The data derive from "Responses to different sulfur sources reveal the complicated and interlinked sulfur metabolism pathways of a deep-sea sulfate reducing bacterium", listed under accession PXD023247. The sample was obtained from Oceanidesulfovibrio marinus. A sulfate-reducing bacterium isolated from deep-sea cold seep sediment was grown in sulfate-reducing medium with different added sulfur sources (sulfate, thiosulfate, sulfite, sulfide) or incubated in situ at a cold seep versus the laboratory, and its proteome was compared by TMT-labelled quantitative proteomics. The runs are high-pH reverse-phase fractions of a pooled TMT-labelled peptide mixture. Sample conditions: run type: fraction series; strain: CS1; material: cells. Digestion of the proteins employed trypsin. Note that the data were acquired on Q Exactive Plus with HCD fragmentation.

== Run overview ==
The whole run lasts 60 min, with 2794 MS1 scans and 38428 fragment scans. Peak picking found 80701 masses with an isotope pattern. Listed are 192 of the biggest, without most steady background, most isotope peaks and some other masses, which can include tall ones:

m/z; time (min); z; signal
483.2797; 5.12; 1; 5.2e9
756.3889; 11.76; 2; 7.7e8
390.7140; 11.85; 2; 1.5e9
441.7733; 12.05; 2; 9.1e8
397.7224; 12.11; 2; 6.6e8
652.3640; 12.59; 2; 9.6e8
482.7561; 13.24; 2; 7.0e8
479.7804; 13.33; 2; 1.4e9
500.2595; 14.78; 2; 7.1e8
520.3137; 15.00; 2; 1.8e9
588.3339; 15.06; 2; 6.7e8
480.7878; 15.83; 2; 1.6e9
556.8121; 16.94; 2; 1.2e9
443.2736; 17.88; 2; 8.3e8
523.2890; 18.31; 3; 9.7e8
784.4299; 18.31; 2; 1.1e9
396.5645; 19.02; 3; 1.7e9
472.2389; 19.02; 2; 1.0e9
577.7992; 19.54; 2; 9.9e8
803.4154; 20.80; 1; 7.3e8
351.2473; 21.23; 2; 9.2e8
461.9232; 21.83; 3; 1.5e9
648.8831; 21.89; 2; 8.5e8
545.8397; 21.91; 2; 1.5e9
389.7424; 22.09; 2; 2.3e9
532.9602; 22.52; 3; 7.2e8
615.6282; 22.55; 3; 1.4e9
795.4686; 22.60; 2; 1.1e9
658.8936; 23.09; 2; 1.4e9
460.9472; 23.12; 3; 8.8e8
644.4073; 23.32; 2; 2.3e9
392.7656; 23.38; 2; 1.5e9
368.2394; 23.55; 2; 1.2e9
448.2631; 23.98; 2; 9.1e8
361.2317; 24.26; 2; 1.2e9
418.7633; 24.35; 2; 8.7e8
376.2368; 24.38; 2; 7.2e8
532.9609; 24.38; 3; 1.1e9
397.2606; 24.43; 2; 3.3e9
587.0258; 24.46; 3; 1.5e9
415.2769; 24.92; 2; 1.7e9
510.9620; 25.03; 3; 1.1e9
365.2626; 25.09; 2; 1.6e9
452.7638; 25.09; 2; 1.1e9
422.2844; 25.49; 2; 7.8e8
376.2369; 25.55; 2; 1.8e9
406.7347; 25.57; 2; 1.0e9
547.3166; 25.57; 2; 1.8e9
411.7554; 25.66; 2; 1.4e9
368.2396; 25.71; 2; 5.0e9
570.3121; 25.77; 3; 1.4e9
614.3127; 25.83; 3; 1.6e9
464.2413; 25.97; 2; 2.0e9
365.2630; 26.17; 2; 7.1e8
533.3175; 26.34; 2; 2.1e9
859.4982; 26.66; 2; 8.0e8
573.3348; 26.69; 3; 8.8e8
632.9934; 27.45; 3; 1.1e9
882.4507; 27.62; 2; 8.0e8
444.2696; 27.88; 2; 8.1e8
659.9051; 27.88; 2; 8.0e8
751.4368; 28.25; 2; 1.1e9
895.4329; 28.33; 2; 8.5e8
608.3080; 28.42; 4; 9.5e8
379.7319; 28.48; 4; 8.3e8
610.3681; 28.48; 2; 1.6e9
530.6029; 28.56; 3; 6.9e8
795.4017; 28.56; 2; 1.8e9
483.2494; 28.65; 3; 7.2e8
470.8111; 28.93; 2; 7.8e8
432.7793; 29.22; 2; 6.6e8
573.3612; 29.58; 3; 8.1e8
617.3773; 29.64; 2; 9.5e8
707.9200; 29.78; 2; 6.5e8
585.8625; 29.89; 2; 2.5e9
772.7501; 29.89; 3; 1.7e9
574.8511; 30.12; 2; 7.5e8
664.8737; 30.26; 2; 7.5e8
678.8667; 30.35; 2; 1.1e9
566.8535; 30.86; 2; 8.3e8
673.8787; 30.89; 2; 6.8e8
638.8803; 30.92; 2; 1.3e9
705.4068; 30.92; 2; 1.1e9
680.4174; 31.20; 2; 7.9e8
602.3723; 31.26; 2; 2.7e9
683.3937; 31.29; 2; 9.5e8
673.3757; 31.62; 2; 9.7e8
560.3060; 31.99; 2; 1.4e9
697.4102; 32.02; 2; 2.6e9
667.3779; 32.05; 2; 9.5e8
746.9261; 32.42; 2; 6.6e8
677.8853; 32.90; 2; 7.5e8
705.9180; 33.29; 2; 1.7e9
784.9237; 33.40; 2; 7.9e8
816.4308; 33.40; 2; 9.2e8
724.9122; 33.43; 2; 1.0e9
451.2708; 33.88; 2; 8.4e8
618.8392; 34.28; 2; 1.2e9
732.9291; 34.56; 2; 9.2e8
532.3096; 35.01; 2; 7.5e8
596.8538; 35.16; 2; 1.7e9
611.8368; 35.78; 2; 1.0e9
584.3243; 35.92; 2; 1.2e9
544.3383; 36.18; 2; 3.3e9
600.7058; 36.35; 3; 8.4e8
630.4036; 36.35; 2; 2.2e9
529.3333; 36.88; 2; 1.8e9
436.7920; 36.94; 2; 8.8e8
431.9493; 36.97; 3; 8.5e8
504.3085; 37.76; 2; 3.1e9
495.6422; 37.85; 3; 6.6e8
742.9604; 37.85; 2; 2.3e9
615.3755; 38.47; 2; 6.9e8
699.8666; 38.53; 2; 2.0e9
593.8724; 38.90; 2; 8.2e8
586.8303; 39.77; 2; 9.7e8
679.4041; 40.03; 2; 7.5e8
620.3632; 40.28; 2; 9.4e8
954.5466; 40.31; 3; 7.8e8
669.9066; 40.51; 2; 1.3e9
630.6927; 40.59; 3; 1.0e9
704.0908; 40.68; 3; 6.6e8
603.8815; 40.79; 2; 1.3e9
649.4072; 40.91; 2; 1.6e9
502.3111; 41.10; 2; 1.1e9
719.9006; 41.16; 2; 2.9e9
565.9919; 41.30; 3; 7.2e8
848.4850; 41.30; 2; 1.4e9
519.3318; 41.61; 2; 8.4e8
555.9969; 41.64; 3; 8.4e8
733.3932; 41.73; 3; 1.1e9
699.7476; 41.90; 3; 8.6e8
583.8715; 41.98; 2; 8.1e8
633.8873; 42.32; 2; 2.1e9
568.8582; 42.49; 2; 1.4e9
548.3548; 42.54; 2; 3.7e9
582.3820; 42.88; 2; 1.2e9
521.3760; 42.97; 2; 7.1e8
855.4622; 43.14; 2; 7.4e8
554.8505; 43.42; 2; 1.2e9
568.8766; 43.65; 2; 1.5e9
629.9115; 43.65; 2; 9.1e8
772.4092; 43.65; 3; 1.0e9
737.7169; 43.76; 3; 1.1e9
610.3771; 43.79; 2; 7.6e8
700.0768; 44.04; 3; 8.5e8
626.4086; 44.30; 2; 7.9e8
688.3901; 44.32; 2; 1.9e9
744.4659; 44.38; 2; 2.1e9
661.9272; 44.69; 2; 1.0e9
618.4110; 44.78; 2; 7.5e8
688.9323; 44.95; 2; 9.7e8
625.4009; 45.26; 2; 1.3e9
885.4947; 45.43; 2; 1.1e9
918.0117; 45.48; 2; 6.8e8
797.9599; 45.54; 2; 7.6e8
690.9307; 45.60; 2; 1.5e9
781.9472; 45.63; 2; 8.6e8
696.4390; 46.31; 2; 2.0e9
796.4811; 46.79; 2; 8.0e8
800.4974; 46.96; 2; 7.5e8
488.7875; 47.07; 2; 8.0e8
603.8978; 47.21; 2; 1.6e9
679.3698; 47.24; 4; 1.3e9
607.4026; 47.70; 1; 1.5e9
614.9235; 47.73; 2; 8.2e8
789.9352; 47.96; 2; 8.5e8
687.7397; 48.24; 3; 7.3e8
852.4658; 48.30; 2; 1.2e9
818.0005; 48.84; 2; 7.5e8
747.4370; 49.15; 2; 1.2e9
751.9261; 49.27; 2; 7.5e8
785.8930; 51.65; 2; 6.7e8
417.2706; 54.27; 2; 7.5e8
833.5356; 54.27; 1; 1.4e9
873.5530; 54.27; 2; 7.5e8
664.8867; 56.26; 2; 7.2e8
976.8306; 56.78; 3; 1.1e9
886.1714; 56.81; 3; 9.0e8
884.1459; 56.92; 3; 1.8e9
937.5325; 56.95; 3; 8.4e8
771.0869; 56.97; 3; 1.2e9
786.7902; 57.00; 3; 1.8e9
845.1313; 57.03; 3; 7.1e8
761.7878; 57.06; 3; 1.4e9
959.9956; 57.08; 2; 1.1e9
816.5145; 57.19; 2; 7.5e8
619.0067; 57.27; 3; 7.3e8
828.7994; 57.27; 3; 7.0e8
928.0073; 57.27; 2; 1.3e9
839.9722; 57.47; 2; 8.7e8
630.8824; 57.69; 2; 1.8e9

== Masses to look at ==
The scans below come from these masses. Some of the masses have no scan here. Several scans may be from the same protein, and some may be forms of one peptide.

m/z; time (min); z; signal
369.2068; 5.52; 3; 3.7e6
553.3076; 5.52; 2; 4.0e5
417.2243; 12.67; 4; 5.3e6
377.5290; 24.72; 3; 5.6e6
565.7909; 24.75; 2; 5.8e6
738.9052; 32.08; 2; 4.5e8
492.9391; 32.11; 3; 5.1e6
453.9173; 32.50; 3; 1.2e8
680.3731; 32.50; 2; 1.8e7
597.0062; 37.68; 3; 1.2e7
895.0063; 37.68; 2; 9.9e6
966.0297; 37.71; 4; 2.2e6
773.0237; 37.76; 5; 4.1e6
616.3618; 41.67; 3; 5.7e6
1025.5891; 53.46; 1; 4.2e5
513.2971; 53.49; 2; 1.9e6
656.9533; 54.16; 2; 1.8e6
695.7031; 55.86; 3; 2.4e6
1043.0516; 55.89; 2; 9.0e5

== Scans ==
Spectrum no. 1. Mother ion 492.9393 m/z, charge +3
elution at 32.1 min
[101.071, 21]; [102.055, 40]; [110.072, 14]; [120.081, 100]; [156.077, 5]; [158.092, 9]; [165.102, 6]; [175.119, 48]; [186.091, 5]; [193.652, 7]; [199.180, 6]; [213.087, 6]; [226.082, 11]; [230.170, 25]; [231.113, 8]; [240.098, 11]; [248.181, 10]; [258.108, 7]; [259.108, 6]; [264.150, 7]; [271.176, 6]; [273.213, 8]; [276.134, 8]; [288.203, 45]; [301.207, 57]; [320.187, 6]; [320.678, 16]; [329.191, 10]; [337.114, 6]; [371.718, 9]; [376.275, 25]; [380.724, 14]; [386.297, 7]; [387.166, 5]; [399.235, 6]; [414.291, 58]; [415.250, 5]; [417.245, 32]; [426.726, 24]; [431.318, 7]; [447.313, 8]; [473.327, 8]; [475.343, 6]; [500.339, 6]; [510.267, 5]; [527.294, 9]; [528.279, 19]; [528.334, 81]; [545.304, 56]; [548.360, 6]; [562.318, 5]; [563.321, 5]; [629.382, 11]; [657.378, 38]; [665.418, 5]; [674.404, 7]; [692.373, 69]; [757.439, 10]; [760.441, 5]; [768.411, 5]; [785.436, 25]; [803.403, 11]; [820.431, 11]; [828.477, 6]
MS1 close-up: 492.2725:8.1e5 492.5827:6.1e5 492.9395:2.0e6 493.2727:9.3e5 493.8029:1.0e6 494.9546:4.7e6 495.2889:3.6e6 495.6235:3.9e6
Annotated peaks: imm. Q 101.071; imm. E 102.055; imm. F 120.081; y1-NH3 158.092; y1 175.119; whole tag 230.170; int EQ-H2O 240.098; int EQ 258.108; y4-H2O++ 264.150; y2-NH3 271.176; a1 273.213; int QF 276.134; y2 288.203; b1 301.207; a2 386.297; y3-H2O 399.235; b2 414.291; y3 417.245; a3 500.339; y4-H2O 527.294; y4-NH3 528.279; b3 528.334; y4 545.304; a4 629.382; b4 657.378; y5 692.373; a5 757.439; b5-NH3 768.411; b5 785.436; y6-NH3 803.403; y6 820.431
Best candidate: [TMT6plex]-ALNEQFQELR
Conf.: high
Alternative assignments: n/a

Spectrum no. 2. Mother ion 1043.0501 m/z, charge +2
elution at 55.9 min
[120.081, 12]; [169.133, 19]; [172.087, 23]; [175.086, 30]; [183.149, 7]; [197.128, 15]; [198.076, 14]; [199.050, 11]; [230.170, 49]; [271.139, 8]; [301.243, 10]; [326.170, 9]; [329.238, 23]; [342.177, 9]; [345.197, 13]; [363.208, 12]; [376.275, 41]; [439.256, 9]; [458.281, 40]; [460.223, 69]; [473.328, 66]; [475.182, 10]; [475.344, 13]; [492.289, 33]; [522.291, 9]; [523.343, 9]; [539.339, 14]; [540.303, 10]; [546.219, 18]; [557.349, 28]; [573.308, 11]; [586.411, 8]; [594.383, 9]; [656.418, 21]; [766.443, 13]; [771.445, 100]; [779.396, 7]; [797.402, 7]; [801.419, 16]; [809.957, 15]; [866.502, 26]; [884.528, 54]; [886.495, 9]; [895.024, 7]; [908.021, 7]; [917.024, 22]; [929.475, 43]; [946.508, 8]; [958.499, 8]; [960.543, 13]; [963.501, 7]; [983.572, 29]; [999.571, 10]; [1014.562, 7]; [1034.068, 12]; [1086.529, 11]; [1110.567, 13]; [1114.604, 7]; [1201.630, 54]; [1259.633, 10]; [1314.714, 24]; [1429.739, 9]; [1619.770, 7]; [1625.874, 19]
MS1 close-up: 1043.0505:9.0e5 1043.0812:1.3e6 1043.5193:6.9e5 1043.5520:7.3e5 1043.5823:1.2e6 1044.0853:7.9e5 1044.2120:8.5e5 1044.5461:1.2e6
Annotated peaks: imm. F 120.081; whole tag 230.170; b1 345.197; y1 376.275; b2 460.223; y2 523.343; y3 594.383; y5 886.495; y6 999.571; b8 1086.529; y7 1114.604; y12 1625.874
Best candidate: [TMT6plex]-DN[Deamidated]ANNLVDIYEAFK[TMT6plex]
Conf.: high
Alternative assignments: n/a

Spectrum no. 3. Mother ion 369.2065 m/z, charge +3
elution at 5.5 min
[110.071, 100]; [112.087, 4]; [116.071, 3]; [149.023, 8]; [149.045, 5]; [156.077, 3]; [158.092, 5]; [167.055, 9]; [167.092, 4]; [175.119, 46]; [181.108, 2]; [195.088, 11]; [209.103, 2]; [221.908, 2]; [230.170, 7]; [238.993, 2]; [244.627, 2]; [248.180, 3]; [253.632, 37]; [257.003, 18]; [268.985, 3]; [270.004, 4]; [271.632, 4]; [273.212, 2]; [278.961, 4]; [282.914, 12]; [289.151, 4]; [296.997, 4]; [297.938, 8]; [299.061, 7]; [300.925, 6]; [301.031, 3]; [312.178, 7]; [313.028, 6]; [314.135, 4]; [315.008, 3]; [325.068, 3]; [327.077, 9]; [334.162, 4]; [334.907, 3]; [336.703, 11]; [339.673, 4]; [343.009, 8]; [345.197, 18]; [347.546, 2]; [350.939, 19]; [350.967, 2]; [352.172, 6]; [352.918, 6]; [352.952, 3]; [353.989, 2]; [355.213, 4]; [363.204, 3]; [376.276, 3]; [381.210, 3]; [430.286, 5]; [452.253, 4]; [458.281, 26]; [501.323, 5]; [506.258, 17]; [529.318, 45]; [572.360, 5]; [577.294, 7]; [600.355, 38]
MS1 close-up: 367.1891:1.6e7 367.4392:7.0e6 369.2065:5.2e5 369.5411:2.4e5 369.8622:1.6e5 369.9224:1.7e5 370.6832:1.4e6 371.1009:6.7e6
Annotated peaks: imm. H 110.071; imm. R-NH3 112.087; y1-NH3 158.092; int HG-CO 167.092; y1 175.119; int AH-CO 181.108; int HG 195.088; int AH 209.103; whole tag 230.170; y4++ 253.632; y5++ 289.151; y2 312.178; b1 345.197; y3-NH3 352.172; precursor-H2O+++ 363.204; y7++ 381.210; a2 430.286; b2 458.281; a3 501.323; y4 506.258; b3 529.318; a4 572.360; y5 577.294; b4 600.355
Best candidate: [TMT6plex]-DLAAHGHR
Conf.: fairly high
Alternative assignments: n/a

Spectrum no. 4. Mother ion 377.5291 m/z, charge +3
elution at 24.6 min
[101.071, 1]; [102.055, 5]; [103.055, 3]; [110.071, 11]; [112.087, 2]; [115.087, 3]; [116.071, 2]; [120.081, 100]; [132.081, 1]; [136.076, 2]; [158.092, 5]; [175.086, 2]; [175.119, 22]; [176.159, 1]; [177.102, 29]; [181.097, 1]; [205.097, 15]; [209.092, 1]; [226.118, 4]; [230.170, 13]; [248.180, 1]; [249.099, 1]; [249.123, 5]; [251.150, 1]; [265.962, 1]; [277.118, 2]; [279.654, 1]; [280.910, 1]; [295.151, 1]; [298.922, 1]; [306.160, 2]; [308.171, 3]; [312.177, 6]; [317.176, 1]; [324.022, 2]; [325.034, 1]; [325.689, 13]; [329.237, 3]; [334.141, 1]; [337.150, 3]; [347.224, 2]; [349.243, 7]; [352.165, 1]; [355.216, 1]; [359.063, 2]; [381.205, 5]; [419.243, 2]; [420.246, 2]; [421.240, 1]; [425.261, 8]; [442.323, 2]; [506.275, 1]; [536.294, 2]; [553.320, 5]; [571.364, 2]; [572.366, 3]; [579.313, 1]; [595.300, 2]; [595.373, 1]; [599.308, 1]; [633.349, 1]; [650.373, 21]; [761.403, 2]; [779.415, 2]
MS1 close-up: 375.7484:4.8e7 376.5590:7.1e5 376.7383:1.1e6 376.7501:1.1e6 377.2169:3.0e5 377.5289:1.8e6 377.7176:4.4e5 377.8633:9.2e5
Annotated peaks: imm. Q 101.071; imm. E 102.055; imm. H 110.071; imm. R-NH3 112.087; imm. F 120.081; y1-NH3 158.092; y1 175.119; a2 177.102; b2 205.097; int PQ 226.118; int FE-CO 249.123; int LH 251.150; int FE 277.118; y2-NH3 295.151; y2 312.177; y5-NH3++ 317.176; y5++ 325.689; int GFE 334.141; b3 352.165; y6-H2O++ 381.205; y3 425.261; y4-NH3 536.294; y4 553.320; y5-NH3 633.349; y5 650.373; y6-H2O 761.403; y6 779.415
Best candidate: FGFEPQLHR
Conf.: high
Alternative assignments: n/a

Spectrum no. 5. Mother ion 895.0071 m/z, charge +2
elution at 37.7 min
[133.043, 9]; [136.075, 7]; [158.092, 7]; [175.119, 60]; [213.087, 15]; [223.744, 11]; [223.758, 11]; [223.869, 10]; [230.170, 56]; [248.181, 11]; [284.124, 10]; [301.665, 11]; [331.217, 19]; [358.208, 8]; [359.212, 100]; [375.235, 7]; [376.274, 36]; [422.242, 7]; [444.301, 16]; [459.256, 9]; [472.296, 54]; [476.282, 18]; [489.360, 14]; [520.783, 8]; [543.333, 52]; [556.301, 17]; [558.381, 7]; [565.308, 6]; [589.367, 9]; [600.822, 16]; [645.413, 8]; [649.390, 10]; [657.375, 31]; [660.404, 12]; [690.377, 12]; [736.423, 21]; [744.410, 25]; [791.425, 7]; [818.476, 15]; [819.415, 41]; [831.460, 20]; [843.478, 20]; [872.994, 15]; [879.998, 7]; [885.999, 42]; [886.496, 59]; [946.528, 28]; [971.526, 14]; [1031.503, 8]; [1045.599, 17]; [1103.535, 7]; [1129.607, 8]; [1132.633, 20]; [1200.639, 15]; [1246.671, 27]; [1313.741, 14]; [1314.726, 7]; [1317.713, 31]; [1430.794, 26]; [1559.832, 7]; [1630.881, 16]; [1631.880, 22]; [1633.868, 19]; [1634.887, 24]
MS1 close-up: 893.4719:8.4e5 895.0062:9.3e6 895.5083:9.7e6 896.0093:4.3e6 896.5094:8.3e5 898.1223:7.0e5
Annotated peaks: y1-NH3 158.092; y1 175.119; whole tag 230.170; a1 331.217; y3-NH3 358.208; b1 359.212; y3 375.235; a2 444.301; y4-NH3 459.256; b2 472.296; y4 476.282; b3 543.333; y5 589.367; b4 657.375; y6 660.404; b5 744.410; y8 818.476; b6 843.478; precursor-H2O++ 885.999; precursor-NH3++ 886.496; y9 946.528; b7 971.526; y10 1045.599; b9 1129.607; y11 1132.633; b10 1200.639; y12 1246.671; y13 1317.713; y14 1430.794
Best candidate: [TMT6plex]-ELANSVQSAAITSLR
Conf.: high
Alternative assignments: n/a

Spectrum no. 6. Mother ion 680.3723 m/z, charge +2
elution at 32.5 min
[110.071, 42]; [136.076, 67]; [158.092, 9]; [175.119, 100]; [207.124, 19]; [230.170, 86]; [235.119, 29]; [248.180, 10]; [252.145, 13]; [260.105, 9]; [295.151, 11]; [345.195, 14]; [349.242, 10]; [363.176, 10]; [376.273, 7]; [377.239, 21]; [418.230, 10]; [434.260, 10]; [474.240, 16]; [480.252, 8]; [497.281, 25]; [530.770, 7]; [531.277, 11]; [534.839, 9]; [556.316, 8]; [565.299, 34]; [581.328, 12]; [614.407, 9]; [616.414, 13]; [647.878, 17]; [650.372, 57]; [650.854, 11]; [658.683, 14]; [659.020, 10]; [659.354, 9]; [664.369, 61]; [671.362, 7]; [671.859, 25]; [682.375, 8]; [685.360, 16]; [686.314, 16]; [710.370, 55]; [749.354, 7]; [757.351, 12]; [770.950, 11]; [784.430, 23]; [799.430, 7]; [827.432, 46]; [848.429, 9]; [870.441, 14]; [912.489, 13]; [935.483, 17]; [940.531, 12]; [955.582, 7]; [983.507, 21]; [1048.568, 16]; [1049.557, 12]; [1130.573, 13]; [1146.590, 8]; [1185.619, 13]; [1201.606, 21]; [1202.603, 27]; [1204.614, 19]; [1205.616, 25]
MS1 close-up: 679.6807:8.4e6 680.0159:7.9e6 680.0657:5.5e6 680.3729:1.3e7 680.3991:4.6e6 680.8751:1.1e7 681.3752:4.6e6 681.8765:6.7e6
Relative to scan 4, the neutral mass is about 229.16 Da heavier. Recurring here: scan 4's y1 and y5. Moved by the same mass: that scan's b2 to 434.260, b3 to 581.328.
Annotated peaks: imm. H 110.071; y1-NH3 158.092; y1 175.119; whole tag 230.170; y2-NH3 295.151; a1 349.242; b1 377.239; b2 434.260; b3 581.328; y5 650.372; precursor-H2O++ 671.362; precursor-NH3++ 671.859; a4 682.375; b4 710.370; b6 935.483; y8 983.507; b7 1048.568; b8 1185.619
Best candidate: [TMT6plex]-FGFEPQLHR
Conf.: high
Alternative assignments: n/a
Likely interfering peptide: [TMT6plex]-DEPDAIVLTK[TMT6plex]PPQR/3 at m/z 679.73, with b2 474.240; y4 497.281; b4 686.314; b5 757.351; b6 870.441; y6 955.582

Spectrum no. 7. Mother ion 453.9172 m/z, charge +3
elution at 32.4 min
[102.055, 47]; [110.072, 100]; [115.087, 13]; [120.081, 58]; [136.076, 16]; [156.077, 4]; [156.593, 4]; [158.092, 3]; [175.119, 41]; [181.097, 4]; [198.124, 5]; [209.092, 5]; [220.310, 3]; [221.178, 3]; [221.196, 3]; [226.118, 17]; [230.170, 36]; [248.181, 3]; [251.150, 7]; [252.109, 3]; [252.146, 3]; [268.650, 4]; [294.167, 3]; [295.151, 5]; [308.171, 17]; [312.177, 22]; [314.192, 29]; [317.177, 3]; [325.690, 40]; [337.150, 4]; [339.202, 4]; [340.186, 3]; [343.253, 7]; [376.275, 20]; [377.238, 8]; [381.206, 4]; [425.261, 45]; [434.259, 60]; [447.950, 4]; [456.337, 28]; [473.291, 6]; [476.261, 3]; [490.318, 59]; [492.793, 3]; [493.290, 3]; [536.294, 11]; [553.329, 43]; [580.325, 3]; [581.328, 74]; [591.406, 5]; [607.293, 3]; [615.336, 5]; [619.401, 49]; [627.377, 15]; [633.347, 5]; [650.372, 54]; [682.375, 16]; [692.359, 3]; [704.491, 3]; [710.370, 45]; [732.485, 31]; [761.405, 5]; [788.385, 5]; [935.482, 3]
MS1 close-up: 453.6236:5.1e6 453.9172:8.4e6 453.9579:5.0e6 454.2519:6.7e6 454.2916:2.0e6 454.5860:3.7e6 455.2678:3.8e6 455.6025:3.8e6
Same neutral mass as scan 6, at another charge and at about the same time. The peaks in common include that scan's b1, b2, b3, b4, b6, y1 and y5.
Annotated peaks: imm. E 102.055; imm. H 110.072; imm. F 120.081; y2++ 156.593; y1-NH3 158.092; y1 175.119; int PQ-CO 198.124; int PQ 226.118; whole tag 230.170; int LH 251.150; y4-NH3++ 268.650; y2-H2O 294.167; y2-NH3 295.151; y2 312.177; y5-NH3++ 317.177; y5++ 325.690; int PQL 339.202; b1 377.238; y6-H2O++ 381.206; y3 425.261; b2 434.259; int PQLH 476.261; y4-NH3 536.294; b3 581.328; y5-NH3 633.347; y5 650.372; a4 682.375; b4-H2O 692.359; b4 710.370; y6-H2O 761.405; b6 935.482
Best candidate: [TMT6plex]-FGFEPQLHR
Conf.: high
Alternative assignments: n/a

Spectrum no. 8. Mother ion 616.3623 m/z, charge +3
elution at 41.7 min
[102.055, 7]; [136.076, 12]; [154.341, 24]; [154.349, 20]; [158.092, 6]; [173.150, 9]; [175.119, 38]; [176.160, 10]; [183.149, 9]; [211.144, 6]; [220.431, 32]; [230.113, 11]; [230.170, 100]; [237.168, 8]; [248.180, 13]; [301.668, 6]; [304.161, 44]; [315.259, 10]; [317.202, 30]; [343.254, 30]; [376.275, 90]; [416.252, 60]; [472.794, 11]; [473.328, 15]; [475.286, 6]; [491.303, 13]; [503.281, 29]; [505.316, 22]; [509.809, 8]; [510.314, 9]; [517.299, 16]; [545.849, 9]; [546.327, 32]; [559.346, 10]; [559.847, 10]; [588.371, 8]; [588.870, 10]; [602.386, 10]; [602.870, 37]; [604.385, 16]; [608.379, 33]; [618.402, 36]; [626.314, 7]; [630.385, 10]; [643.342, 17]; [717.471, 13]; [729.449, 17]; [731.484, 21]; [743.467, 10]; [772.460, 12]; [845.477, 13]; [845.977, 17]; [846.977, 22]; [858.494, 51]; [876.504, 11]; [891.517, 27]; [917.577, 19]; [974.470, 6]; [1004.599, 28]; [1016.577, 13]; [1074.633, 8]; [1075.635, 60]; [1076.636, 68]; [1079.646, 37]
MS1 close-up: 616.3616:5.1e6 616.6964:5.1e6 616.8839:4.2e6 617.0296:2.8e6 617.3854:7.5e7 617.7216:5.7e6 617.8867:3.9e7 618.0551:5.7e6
Annotated peaks: imm. E 102.055; y1-NH3 158.092; y1 175.119; whole tag 230.170; y2 304.161; b3++ 416.252; b4++ 472.794; b5++ 546.327; b6++ 602.870; y5-NH3 626.314; y5 643.342; b9++ 772.460; y8 1016.577; b5-NH3 1074.633
Best candidate: [TMT6plex]-EK[TMT6plex]DIFIPLEER
Conf.: high
Alternative assignments: n/a

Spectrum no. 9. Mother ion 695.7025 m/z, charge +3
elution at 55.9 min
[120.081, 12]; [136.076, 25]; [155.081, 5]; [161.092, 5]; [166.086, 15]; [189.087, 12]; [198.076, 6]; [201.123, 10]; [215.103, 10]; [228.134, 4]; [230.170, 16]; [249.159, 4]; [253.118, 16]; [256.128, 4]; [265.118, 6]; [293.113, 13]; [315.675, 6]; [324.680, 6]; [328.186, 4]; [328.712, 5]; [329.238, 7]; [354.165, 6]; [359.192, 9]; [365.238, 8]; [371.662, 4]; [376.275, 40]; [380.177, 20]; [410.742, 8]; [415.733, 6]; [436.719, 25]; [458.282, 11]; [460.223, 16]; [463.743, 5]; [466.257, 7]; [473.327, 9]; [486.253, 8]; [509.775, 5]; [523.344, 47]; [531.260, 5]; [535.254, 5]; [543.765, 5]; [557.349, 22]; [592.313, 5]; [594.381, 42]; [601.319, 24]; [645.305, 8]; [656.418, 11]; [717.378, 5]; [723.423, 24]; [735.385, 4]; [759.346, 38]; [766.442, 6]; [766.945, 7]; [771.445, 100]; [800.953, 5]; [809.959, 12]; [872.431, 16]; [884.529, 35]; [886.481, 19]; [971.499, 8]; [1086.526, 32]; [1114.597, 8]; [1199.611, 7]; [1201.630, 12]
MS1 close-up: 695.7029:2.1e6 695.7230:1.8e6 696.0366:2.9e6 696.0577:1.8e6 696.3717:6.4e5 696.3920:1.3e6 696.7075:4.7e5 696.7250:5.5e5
Same neutral mass as scan 2, at another charge and at about the same time. Shared peaks include that scan's b2, b8, y1, y2, y3, y5 and y7.
Annotated peaks: imm. F 120.081; imm. Y 136.076; whole tag 230.170; int LVD 328.186; y1 376.275; b2 460.223; y2 523.344; b3 531.260; y3 594.381; b4 645.305; y4 723.423; b5 759.346; b6 872.431; y5 886.481; b7 971.499; b8 1086.526; y7 1114.597; b9 1199.611
Best candidate: [TMT6plex]-DN[Deamidated]ANNLVDIYEAFK[TMT6plex]
Conf.: high
Alternative assignments: n/a

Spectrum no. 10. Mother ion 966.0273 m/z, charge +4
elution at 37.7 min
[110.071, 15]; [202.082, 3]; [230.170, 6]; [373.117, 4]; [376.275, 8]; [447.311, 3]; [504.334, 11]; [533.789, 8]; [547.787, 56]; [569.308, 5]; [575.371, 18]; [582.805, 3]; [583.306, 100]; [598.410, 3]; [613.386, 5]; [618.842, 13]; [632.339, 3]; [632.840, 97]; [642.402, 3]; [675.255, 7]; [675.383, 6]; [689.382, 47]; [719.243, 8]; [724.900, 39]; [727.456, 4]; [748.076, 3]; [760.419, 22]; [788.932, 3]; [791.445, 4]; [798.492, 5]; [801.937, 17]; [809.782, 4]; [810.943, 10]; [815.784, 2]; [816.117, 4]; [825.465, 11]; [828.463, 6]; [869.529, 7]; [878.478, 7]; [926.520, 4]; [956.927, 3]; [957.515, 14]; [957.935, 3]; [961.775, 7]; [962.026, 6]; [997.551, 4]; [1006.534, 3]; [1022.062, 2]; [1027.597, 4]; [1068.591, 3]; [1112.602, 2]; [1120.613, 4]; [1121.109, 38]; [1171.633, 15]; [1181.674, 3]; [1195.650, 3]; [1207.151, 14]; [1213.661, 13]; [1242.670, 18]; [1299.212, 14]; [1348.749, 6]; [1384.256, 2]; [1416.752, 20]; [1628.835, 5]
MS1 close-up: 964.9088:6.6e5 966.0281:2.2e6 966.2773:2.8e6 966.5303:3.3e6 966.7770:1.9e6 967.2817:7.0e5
Annotated peaks: imm. H 110.071; whole tag 230.170; y1 376.275; y2 447.311; y3 504.334; b8++ 547.787; y4 575.371; b9++ 583.306; int PTGK[TMT6plex] 613.386; b10++ 632.840; b4 642.402; b11++ 689.382; b12++ 724.900; b13++ 760.419; y6 791.445; b14-H2O++ 801.937; b14++ 810.943; b20+++ 815.784; b20+++ isotope 816.117; int PTGK[TMT6plex]PD 825.465; b6 828.463; y7 878.478; b7 957.515; precursor-NH3++++ 961.775; precursor-NH3++++ isotope 962.026; y8 1006.534; y16++ 1022.062; y18-NH3++ 1112.602; y18++ 1121.109; y19++ 1171.633; y20++ 1207.151; y21++ 1242.670; y22++ 1299.212; y23++ 1348.749; y24++ 1384.256; y12 1416.752; y14 1628.835
Best candidate: [TMT6plex]-AEIVGEEHAVIAATPTGK[TMT6plex]PDPAELQSTDAGAK[TMT6plex]
Conf.: high
Alternative assignments: n/a

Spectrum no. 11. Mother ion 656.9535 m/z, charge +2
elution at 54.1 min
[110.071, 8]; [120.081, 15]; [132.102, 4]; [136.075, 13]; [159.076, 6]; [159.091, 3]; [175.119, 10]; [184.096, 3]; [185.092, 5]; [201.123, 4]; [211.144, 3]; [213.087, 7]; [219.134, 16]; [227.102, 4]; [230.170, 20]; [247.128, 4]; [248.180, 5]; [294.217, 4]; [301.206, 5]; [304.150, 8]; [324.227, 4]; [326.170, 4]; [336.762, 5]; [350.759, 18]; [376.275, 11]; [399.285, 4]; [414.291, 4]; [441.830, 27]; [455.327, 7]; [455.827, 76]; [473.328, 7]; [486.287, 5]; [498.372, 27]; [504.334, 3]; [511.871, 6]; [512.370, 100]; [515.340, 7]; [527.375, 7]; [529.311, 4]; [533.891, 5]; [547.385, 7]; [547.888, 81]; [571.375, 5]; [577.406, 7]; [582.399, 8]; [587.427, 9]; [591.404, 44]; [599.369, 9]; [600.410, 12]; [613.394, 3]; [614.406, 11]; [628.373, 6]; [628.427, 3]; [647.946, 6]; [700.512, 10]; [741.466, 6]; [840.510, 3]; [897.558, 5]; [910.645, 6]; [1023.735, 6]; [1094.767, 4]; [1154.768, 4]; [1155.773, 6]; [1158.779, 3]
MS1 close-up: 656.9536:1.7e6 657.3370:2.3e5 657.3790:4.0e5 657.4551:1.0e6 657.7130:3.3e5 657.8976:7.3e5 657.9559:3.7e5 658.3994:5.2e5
Annotated peaks: y1 132.102; int AS 159.076; y2-H2O 201.123; int LP 211.144; y2 219.134; whole tag 230.170; int LPL 324.227; b4++ 455.827; b5++ 512.370; b6++ 547.888; b7-H2O++ 582.399; b1 587.427; b7++ 591.404; y6 613.394; precursor-H2O++ 647.946; b2 700.512; b4 910.645; b5 1023.735; b6 1094.767
Best candidate: [TMT6plex]-K[TMT6plex]LPLIASL
Conf.: high
Alternative assignments: n/a

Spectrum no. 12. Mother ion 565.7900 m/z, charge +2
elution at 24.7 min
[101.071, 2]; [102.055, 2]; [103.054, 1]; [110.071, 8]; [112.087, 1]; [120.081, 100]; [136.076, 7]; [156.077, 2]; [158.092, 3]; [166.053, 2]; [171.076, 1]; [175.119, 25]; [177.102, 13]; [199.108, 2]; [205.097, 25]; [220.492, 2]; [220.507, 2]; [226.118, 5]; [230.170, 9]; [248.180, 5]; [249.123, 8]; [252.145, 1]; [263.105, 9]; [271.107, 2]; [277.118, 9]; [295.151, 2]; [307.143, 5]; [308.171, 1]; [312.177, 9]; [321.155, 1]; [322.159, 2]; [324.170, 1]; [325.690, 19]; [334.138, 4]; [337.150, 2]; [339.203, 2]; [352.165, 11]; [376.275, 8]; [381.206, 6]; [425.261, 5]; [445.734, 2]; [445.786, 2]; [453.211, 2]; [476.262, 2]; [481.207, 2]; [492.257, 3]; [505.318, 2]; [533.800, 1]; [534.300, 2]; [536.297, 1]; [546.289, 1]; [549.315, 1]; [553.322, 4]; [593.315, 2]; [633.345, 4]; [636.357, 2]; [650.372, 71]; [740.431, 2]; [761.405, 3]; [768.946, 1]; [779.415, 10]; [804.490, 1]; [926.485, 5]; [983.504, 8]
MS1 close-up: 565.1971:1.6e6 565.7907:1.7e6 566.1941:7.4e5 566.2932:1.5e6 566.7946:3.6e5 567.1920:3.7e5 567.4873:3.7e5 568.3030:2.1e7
Same neutral mass as scan 4, at another charge and at about the same time. Recurring here: scan 4's b3, y1, y2, y3, y4, y5, y5++ and y6.
Annotated peaks: imm. Q 101.071; imm. E 102.055; imm. H 110.071; imm. R-NH3 112.087; imm. F 120.081; y1-NH3 158.092; y1 175.119; a2 177.102; b2 205.097; int PQ 226.118; int FE-CO 249.123; int FE 277.118; y2-NH3 295.151; y2 312.177; a3 324.170; y5++ 325.690; int GFE 334.138; int PQL 339.203; b3 352.165; y6-H2O++ 381.206; y3 425.261; a4 453.211; int PQLH 476.262; b4 481.207; y8++ 492.257; y4-NH3 536.297; y4 553.322; y5-NH3 633.345; y5 650.372; y6-H2O 761.405; y6 779.415; y7 926.485; y8 983.504
Best candidate: FGFEPQLHR
Conf.: high
Alternative assignments: n/a

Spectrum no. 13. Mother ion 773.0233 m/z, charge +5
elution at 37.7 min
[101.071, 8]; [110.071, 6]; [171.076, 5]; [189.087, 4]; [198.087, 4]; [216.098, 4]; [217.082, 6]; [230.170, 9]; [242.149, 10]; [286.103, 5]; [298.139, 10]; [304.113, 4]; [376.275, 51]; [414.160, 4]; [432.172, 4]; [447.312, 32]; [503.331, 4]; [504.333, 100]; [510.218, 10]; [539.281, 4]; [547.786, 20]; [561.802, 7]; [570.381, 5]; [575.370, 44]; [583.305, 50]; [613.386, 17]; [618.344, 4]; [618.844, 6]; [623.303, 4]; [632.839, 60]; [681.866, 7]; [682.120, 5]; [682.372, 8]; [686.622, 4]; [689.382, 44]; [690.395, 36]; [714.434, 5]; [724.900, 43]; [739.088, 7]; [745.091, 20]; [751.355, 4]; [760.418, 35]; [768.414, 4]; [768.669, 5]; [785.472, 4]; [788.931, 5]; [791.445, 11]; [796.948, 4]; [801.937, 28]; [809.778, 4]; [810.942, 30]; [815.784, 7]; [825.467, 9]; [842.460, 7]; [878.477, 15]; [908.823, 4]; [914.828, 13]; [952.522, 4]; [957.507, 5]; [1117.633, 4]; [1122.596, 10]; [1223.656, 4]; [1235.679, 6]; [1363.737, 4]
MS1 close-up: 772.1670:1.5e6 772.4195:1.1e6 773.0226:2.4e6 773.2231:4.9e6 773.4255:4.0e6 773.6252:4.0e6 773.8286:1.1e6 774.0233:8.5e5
The same neutral mass as scan 10, in a different charge state and at about the same time. Recurring here: scan 10's b14++, b20+++, y1, y2, y3, y4, y6 and y7.
Annotated peaks: imm. Q 101.071; imm. H 110.071; int ST-H2O 171.076; int ST 189.087; int QS-H2O 198.087; int QS 216.098; int TD 217.082; whole tag 230.170; int LQ 242.149; int STD-H2O 286.103; int PAE 298.139; int STD 304.113; y1 376.275; int QSTD 432.172; y2 447.312; y3 504.333; int PDPAE 510.218; int PAELQ 539.281; b8++ 547.786; y4 575.370; b9++ 583.305; int PTGK[TMT6plex] 613.386; int PDPAEL 623.303; b10++ 632.839; b11++ 689.382; y5 690.395; b12++ 724.900; b18+++ 745.091; b13++ 760.418; y6 791.445; b14-H2O++ 801.937; b14++ 810.942; b20+++ 815.784; int PTGK[TMT6plex]PD 825.467; y7 878.477; b23+++ 914.828; b24+++ 952.522; b7 957.507
Best candidate: [TMT6plex]-AEIVGEEHAVIAATPTGK[TMT6plex]PDPAELQSTDAGAK[TMT6plex]
Conf.: high
Alternative assignments: n/a

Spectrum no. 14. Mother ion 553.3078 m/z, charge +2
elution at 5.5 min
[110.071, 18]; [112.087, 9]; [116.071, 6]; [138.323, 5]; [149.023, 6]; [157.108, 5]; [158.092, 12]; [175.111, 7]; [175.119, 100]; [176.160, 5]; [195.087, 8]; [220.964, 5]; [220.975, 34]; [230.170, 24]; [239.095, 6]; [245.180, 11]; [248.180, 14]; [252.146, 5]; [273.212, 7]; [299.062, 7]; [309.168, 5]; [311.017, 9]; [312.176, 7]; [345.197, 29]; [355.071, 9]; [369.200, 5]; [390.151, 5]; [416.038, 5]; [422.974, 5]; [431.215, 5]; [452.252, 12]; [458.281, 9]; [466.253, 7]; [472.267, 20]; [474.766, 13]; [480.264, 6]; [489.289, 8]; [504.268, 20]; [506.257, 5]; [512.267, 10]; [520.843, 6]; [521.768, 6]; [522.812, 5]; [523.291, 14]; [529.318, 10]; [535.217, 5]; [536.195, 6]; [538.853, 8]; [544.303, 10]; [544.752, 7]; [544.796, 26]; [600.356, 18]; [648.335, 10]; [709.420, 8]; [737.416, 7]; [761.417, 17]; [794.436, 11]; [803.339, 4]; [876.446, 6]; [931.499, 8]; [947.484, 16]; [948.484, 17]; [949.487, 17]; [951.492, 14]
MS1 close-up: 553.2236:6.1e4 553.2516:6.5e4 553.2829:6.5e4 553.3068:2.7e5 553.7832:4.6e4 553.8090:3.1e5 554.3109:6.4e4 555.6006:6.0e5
The same neutral mass as scan 3, at another charge and at about the same time. Shared peaks include scan 3's b1, b2, b3, b4, y1, y2 and y4.
Annotated peaks: imm. H 110.071; imm. R-NH3 112.087; y1-H2O 157.108; y1-NH3 158.092; y1 175.119; int HG 195.087; whole tag 230.170; y2 312.176; b1 345.197; y3 369.200; b2 458.281; b7++ 466.253; y4 506.257; b3 529.318; precursor-H2O++ 544.303; precursor-NH3++ 544.796; b4 600.356; y6 648.335; a5 709.420; b5 737.416; y7 761.417; b6 794.436; b7 931.499
Best candidate: [TMT6plex]-DLAAHGHR
Conf.: high
Alternative assignments: n/a

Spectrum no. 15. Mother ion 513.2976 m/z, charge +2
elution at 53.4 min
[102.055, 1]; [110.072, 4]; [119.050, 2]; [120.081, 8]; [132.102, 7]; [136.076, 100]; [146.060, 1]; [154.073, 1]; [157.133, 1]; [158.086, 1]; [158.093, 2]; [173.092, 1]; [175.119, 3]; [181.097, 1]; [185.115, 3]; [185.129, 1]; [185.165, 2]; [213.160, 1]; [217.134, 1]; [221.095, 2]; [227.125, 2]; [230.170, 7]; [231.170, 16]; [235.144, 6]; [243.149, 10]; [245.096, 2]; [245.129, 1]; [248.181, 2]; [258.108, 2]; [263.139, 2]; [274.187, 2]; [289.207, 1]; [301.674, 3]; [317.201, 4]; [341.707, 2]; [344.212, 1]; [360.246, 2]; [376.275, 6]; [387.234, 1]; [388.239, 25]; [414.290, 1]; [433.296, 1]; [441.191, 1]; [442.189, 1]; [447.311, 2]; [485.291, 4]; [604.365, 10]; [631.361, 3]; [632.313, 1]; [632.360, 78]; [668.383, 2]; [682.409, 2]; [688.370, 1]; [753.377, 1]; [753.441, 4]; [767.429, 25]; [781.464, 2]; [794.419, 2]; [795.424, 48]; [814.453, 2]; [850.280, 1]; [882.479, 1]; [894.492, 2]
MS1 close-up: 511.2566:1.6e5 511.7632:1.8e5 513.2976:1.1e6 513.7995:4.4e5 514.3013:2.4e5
Annotated peaks: imm. F 120.081; y1 132.102; imm. Y 136.076; y2-H2O 213.160; int PF-CO 217.134; whole tag 230.170; y2 231.170; int YV-CO 235.144; int PF 245.129; int YV 263.139; a1 289.207; b1 317.201; a2 360.246; b2 388.239; b3 485.291; a4 604.365; b4 632.360; a5 767.429; b5 795.424; b6 894.492
Best candidate: [TMT6plex]-SAPFYVL
Conf.: high
Alternative assignments: n/a

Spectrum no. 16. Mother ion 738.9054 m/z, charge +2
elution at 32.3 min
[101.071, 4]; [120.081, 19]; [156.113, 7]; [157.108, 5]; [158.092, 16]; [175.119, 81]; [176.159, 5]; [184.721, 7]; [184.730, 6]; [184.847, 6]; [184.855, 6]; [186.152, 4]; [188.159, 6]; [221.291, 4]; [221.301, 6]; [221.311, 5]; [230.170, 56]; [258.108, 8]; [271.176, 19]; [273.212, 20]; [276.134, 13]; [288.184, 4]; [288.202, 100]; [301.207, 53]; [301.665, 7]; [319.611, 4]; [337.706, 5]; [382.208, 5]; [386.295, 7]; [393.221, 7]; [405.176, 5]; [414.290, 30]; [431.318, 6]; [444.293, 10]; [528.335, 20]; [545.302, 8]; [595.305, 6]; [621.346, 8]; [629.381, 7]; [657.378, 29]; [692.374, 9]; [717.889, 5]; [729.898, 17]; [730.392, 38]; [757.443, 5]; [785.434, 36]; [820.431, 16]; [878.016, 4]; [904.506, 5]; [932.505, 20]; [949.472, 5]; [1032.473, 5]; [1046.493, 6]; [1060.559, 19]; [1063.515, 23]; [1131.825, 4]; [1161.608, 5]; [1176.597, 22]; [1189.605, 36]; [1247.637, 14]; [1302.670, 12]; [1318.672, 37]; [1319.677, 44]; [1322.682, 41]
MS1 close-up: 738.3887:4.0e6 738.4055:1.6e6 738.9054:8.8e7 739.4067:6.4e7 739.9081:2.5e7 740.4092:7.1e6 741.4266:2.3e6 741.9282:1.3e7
Same neutral mass as scan 1, at another charge and at about the same time. The peaks in common include scan 1's b3, b4, b5, y1, y2, y4, y5 and y6.
Annotated peaks: imm. Q 101.071; imm. F 120.081; y1-H2O 157.108; y1-NH3 158.092; y1 175.119; whole tag 230.170; int EQ 258.108; y2-NH3 271.176; a1 273.212; int QF 276.134; y2 288.202; b1 301.207; a2 386.295; int EQF 405.176; b2 414.290; b3 528.335; y4 545.302; a4 629.381; b4 657.378; y5 692.374; precursor-H2O++ 729.898; precursor-NH3++ 730.392; a5 757.443; b5 785.434; y6 820.431; a6 904.506; b6 932.505; y7 949.472; y8-NH3 1046.493; b7 1060.559; y8 1063.515; a8 1161.608; y9 1176.597; b8 1189.605
Best candidate: [TMT6plex]-ALNEQFQELR
Conf.: high
Alternative assignments: n/a

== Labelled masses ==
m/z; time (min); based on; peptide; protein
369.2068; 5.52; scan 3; [TMT6plex]-DLAAHGHR; Radical SAM protein (A0ABX6NEE4)
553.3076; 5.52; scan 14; [TMT6plex]-DLAAHGHR; Radical SAM protein (A0ABX6NEE4)
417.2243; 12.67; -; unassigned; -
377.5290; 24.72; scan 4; FGFEPQLHR; Radical SAM protein (A0ABX6NEE4)
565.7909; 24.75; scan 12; FGFEPQLHR; Radical SAM protein (A0ABX6NEE4)
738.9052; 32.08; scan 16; [TMT6plex]-ALNEQFQELR; Radical SAM protein (A0ABX6NEE4)
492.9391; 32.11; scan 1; [TMT6plex]-ALNEQFQELR; Radical SAM protein (A0ABX6NEE4)
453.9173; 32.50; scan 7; [TMT6plex]-FGFEPQLHR; Radical SAM protein (A0ABX6NEE4)
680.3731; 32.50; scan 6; [TMT6plex]-FGFEPQLHR; Radical SAM protein (A0ABX6NEE4)
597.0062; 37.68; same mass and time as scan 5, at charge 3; [TMT6plex]-ELANSVQSAAITSLR; N-acetylmuramoyl-L-alanine amidase (A0A6P1ZKT7)
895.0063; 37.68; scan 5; [TMT6plex]-ELANSVQSAAITSLR; N-acetylmuramoyl-L-alanine amidase (A0A6P1ZKT7)
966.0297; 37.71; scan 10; [TMT6plex]-AEIVGEEHAVIAATPTGK[TMT6plex]PDPAELQSTDAGAK[TMT6plex]; N-acetylmuramoyl-L-alanine amidase (A0A6P1ZKT7)
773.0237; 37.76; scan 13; [TMT6plex]-AEIVGEEHAVIAATPTGK[TMT6plex]PDPAELQSTDAGAK[TMT6plex]; N-acetylmuramoyl-L-alanine amidase (A0A6P1ZKT7)
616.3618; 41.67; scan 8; [TMT6plex]-EK[TMT6plex]DIFIPLEER; N-acetylmuramoyl-L-alanine amidase (A0A6P1ZKT7)
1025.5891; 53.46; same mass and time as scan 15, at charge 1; [TMT6plex]-SAPFYVL; N-acetylmuramoyl-L-alanine amidase (A0A6P1ZKT7)
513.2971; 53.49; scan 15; [TMT6plex]-SAPFYVL; N-acetylmuramoyl-L-alanine amidase (A0A6P1ZKT7)
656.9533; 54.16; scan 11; [TMT6plex]-K[TMT6plex]LPLIASL; Radical SAM protein (A0ABX6NEE4)
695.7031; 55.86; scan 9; [TMT6plex]-DN[Deamidated]ANNLVDIYEAFK[TMT6plex]; Radical SAM protein (A0ABX6NEE4)
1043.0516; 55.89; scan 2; [TMT6plex]-DN[Deamidated]ANNLVDIYEAFK[TMT6plex]; Radical SAM protein (A0ABX6NEE4)

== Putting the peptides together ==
- Scans 1, 2, 3, 4, 6, 7, 9, 11, 12, 14 and 16: 5 peptides of Radical SAM protein (E8L03_05555, A0ABX6NEE4). These scans cover residues 105-112, 210-217, 223-236, 266-274 and 287-296 of its 403 residues.
- Scans 5, 8, 10, 13 and 15: 4 peptides of N-acetylmuramoyl-L-alanine amidase (DQK91_03325, A0A6P1ZKT7). These scans cover residues 172-203, 475-485, 563-577 and 589-595 of its 649 residues.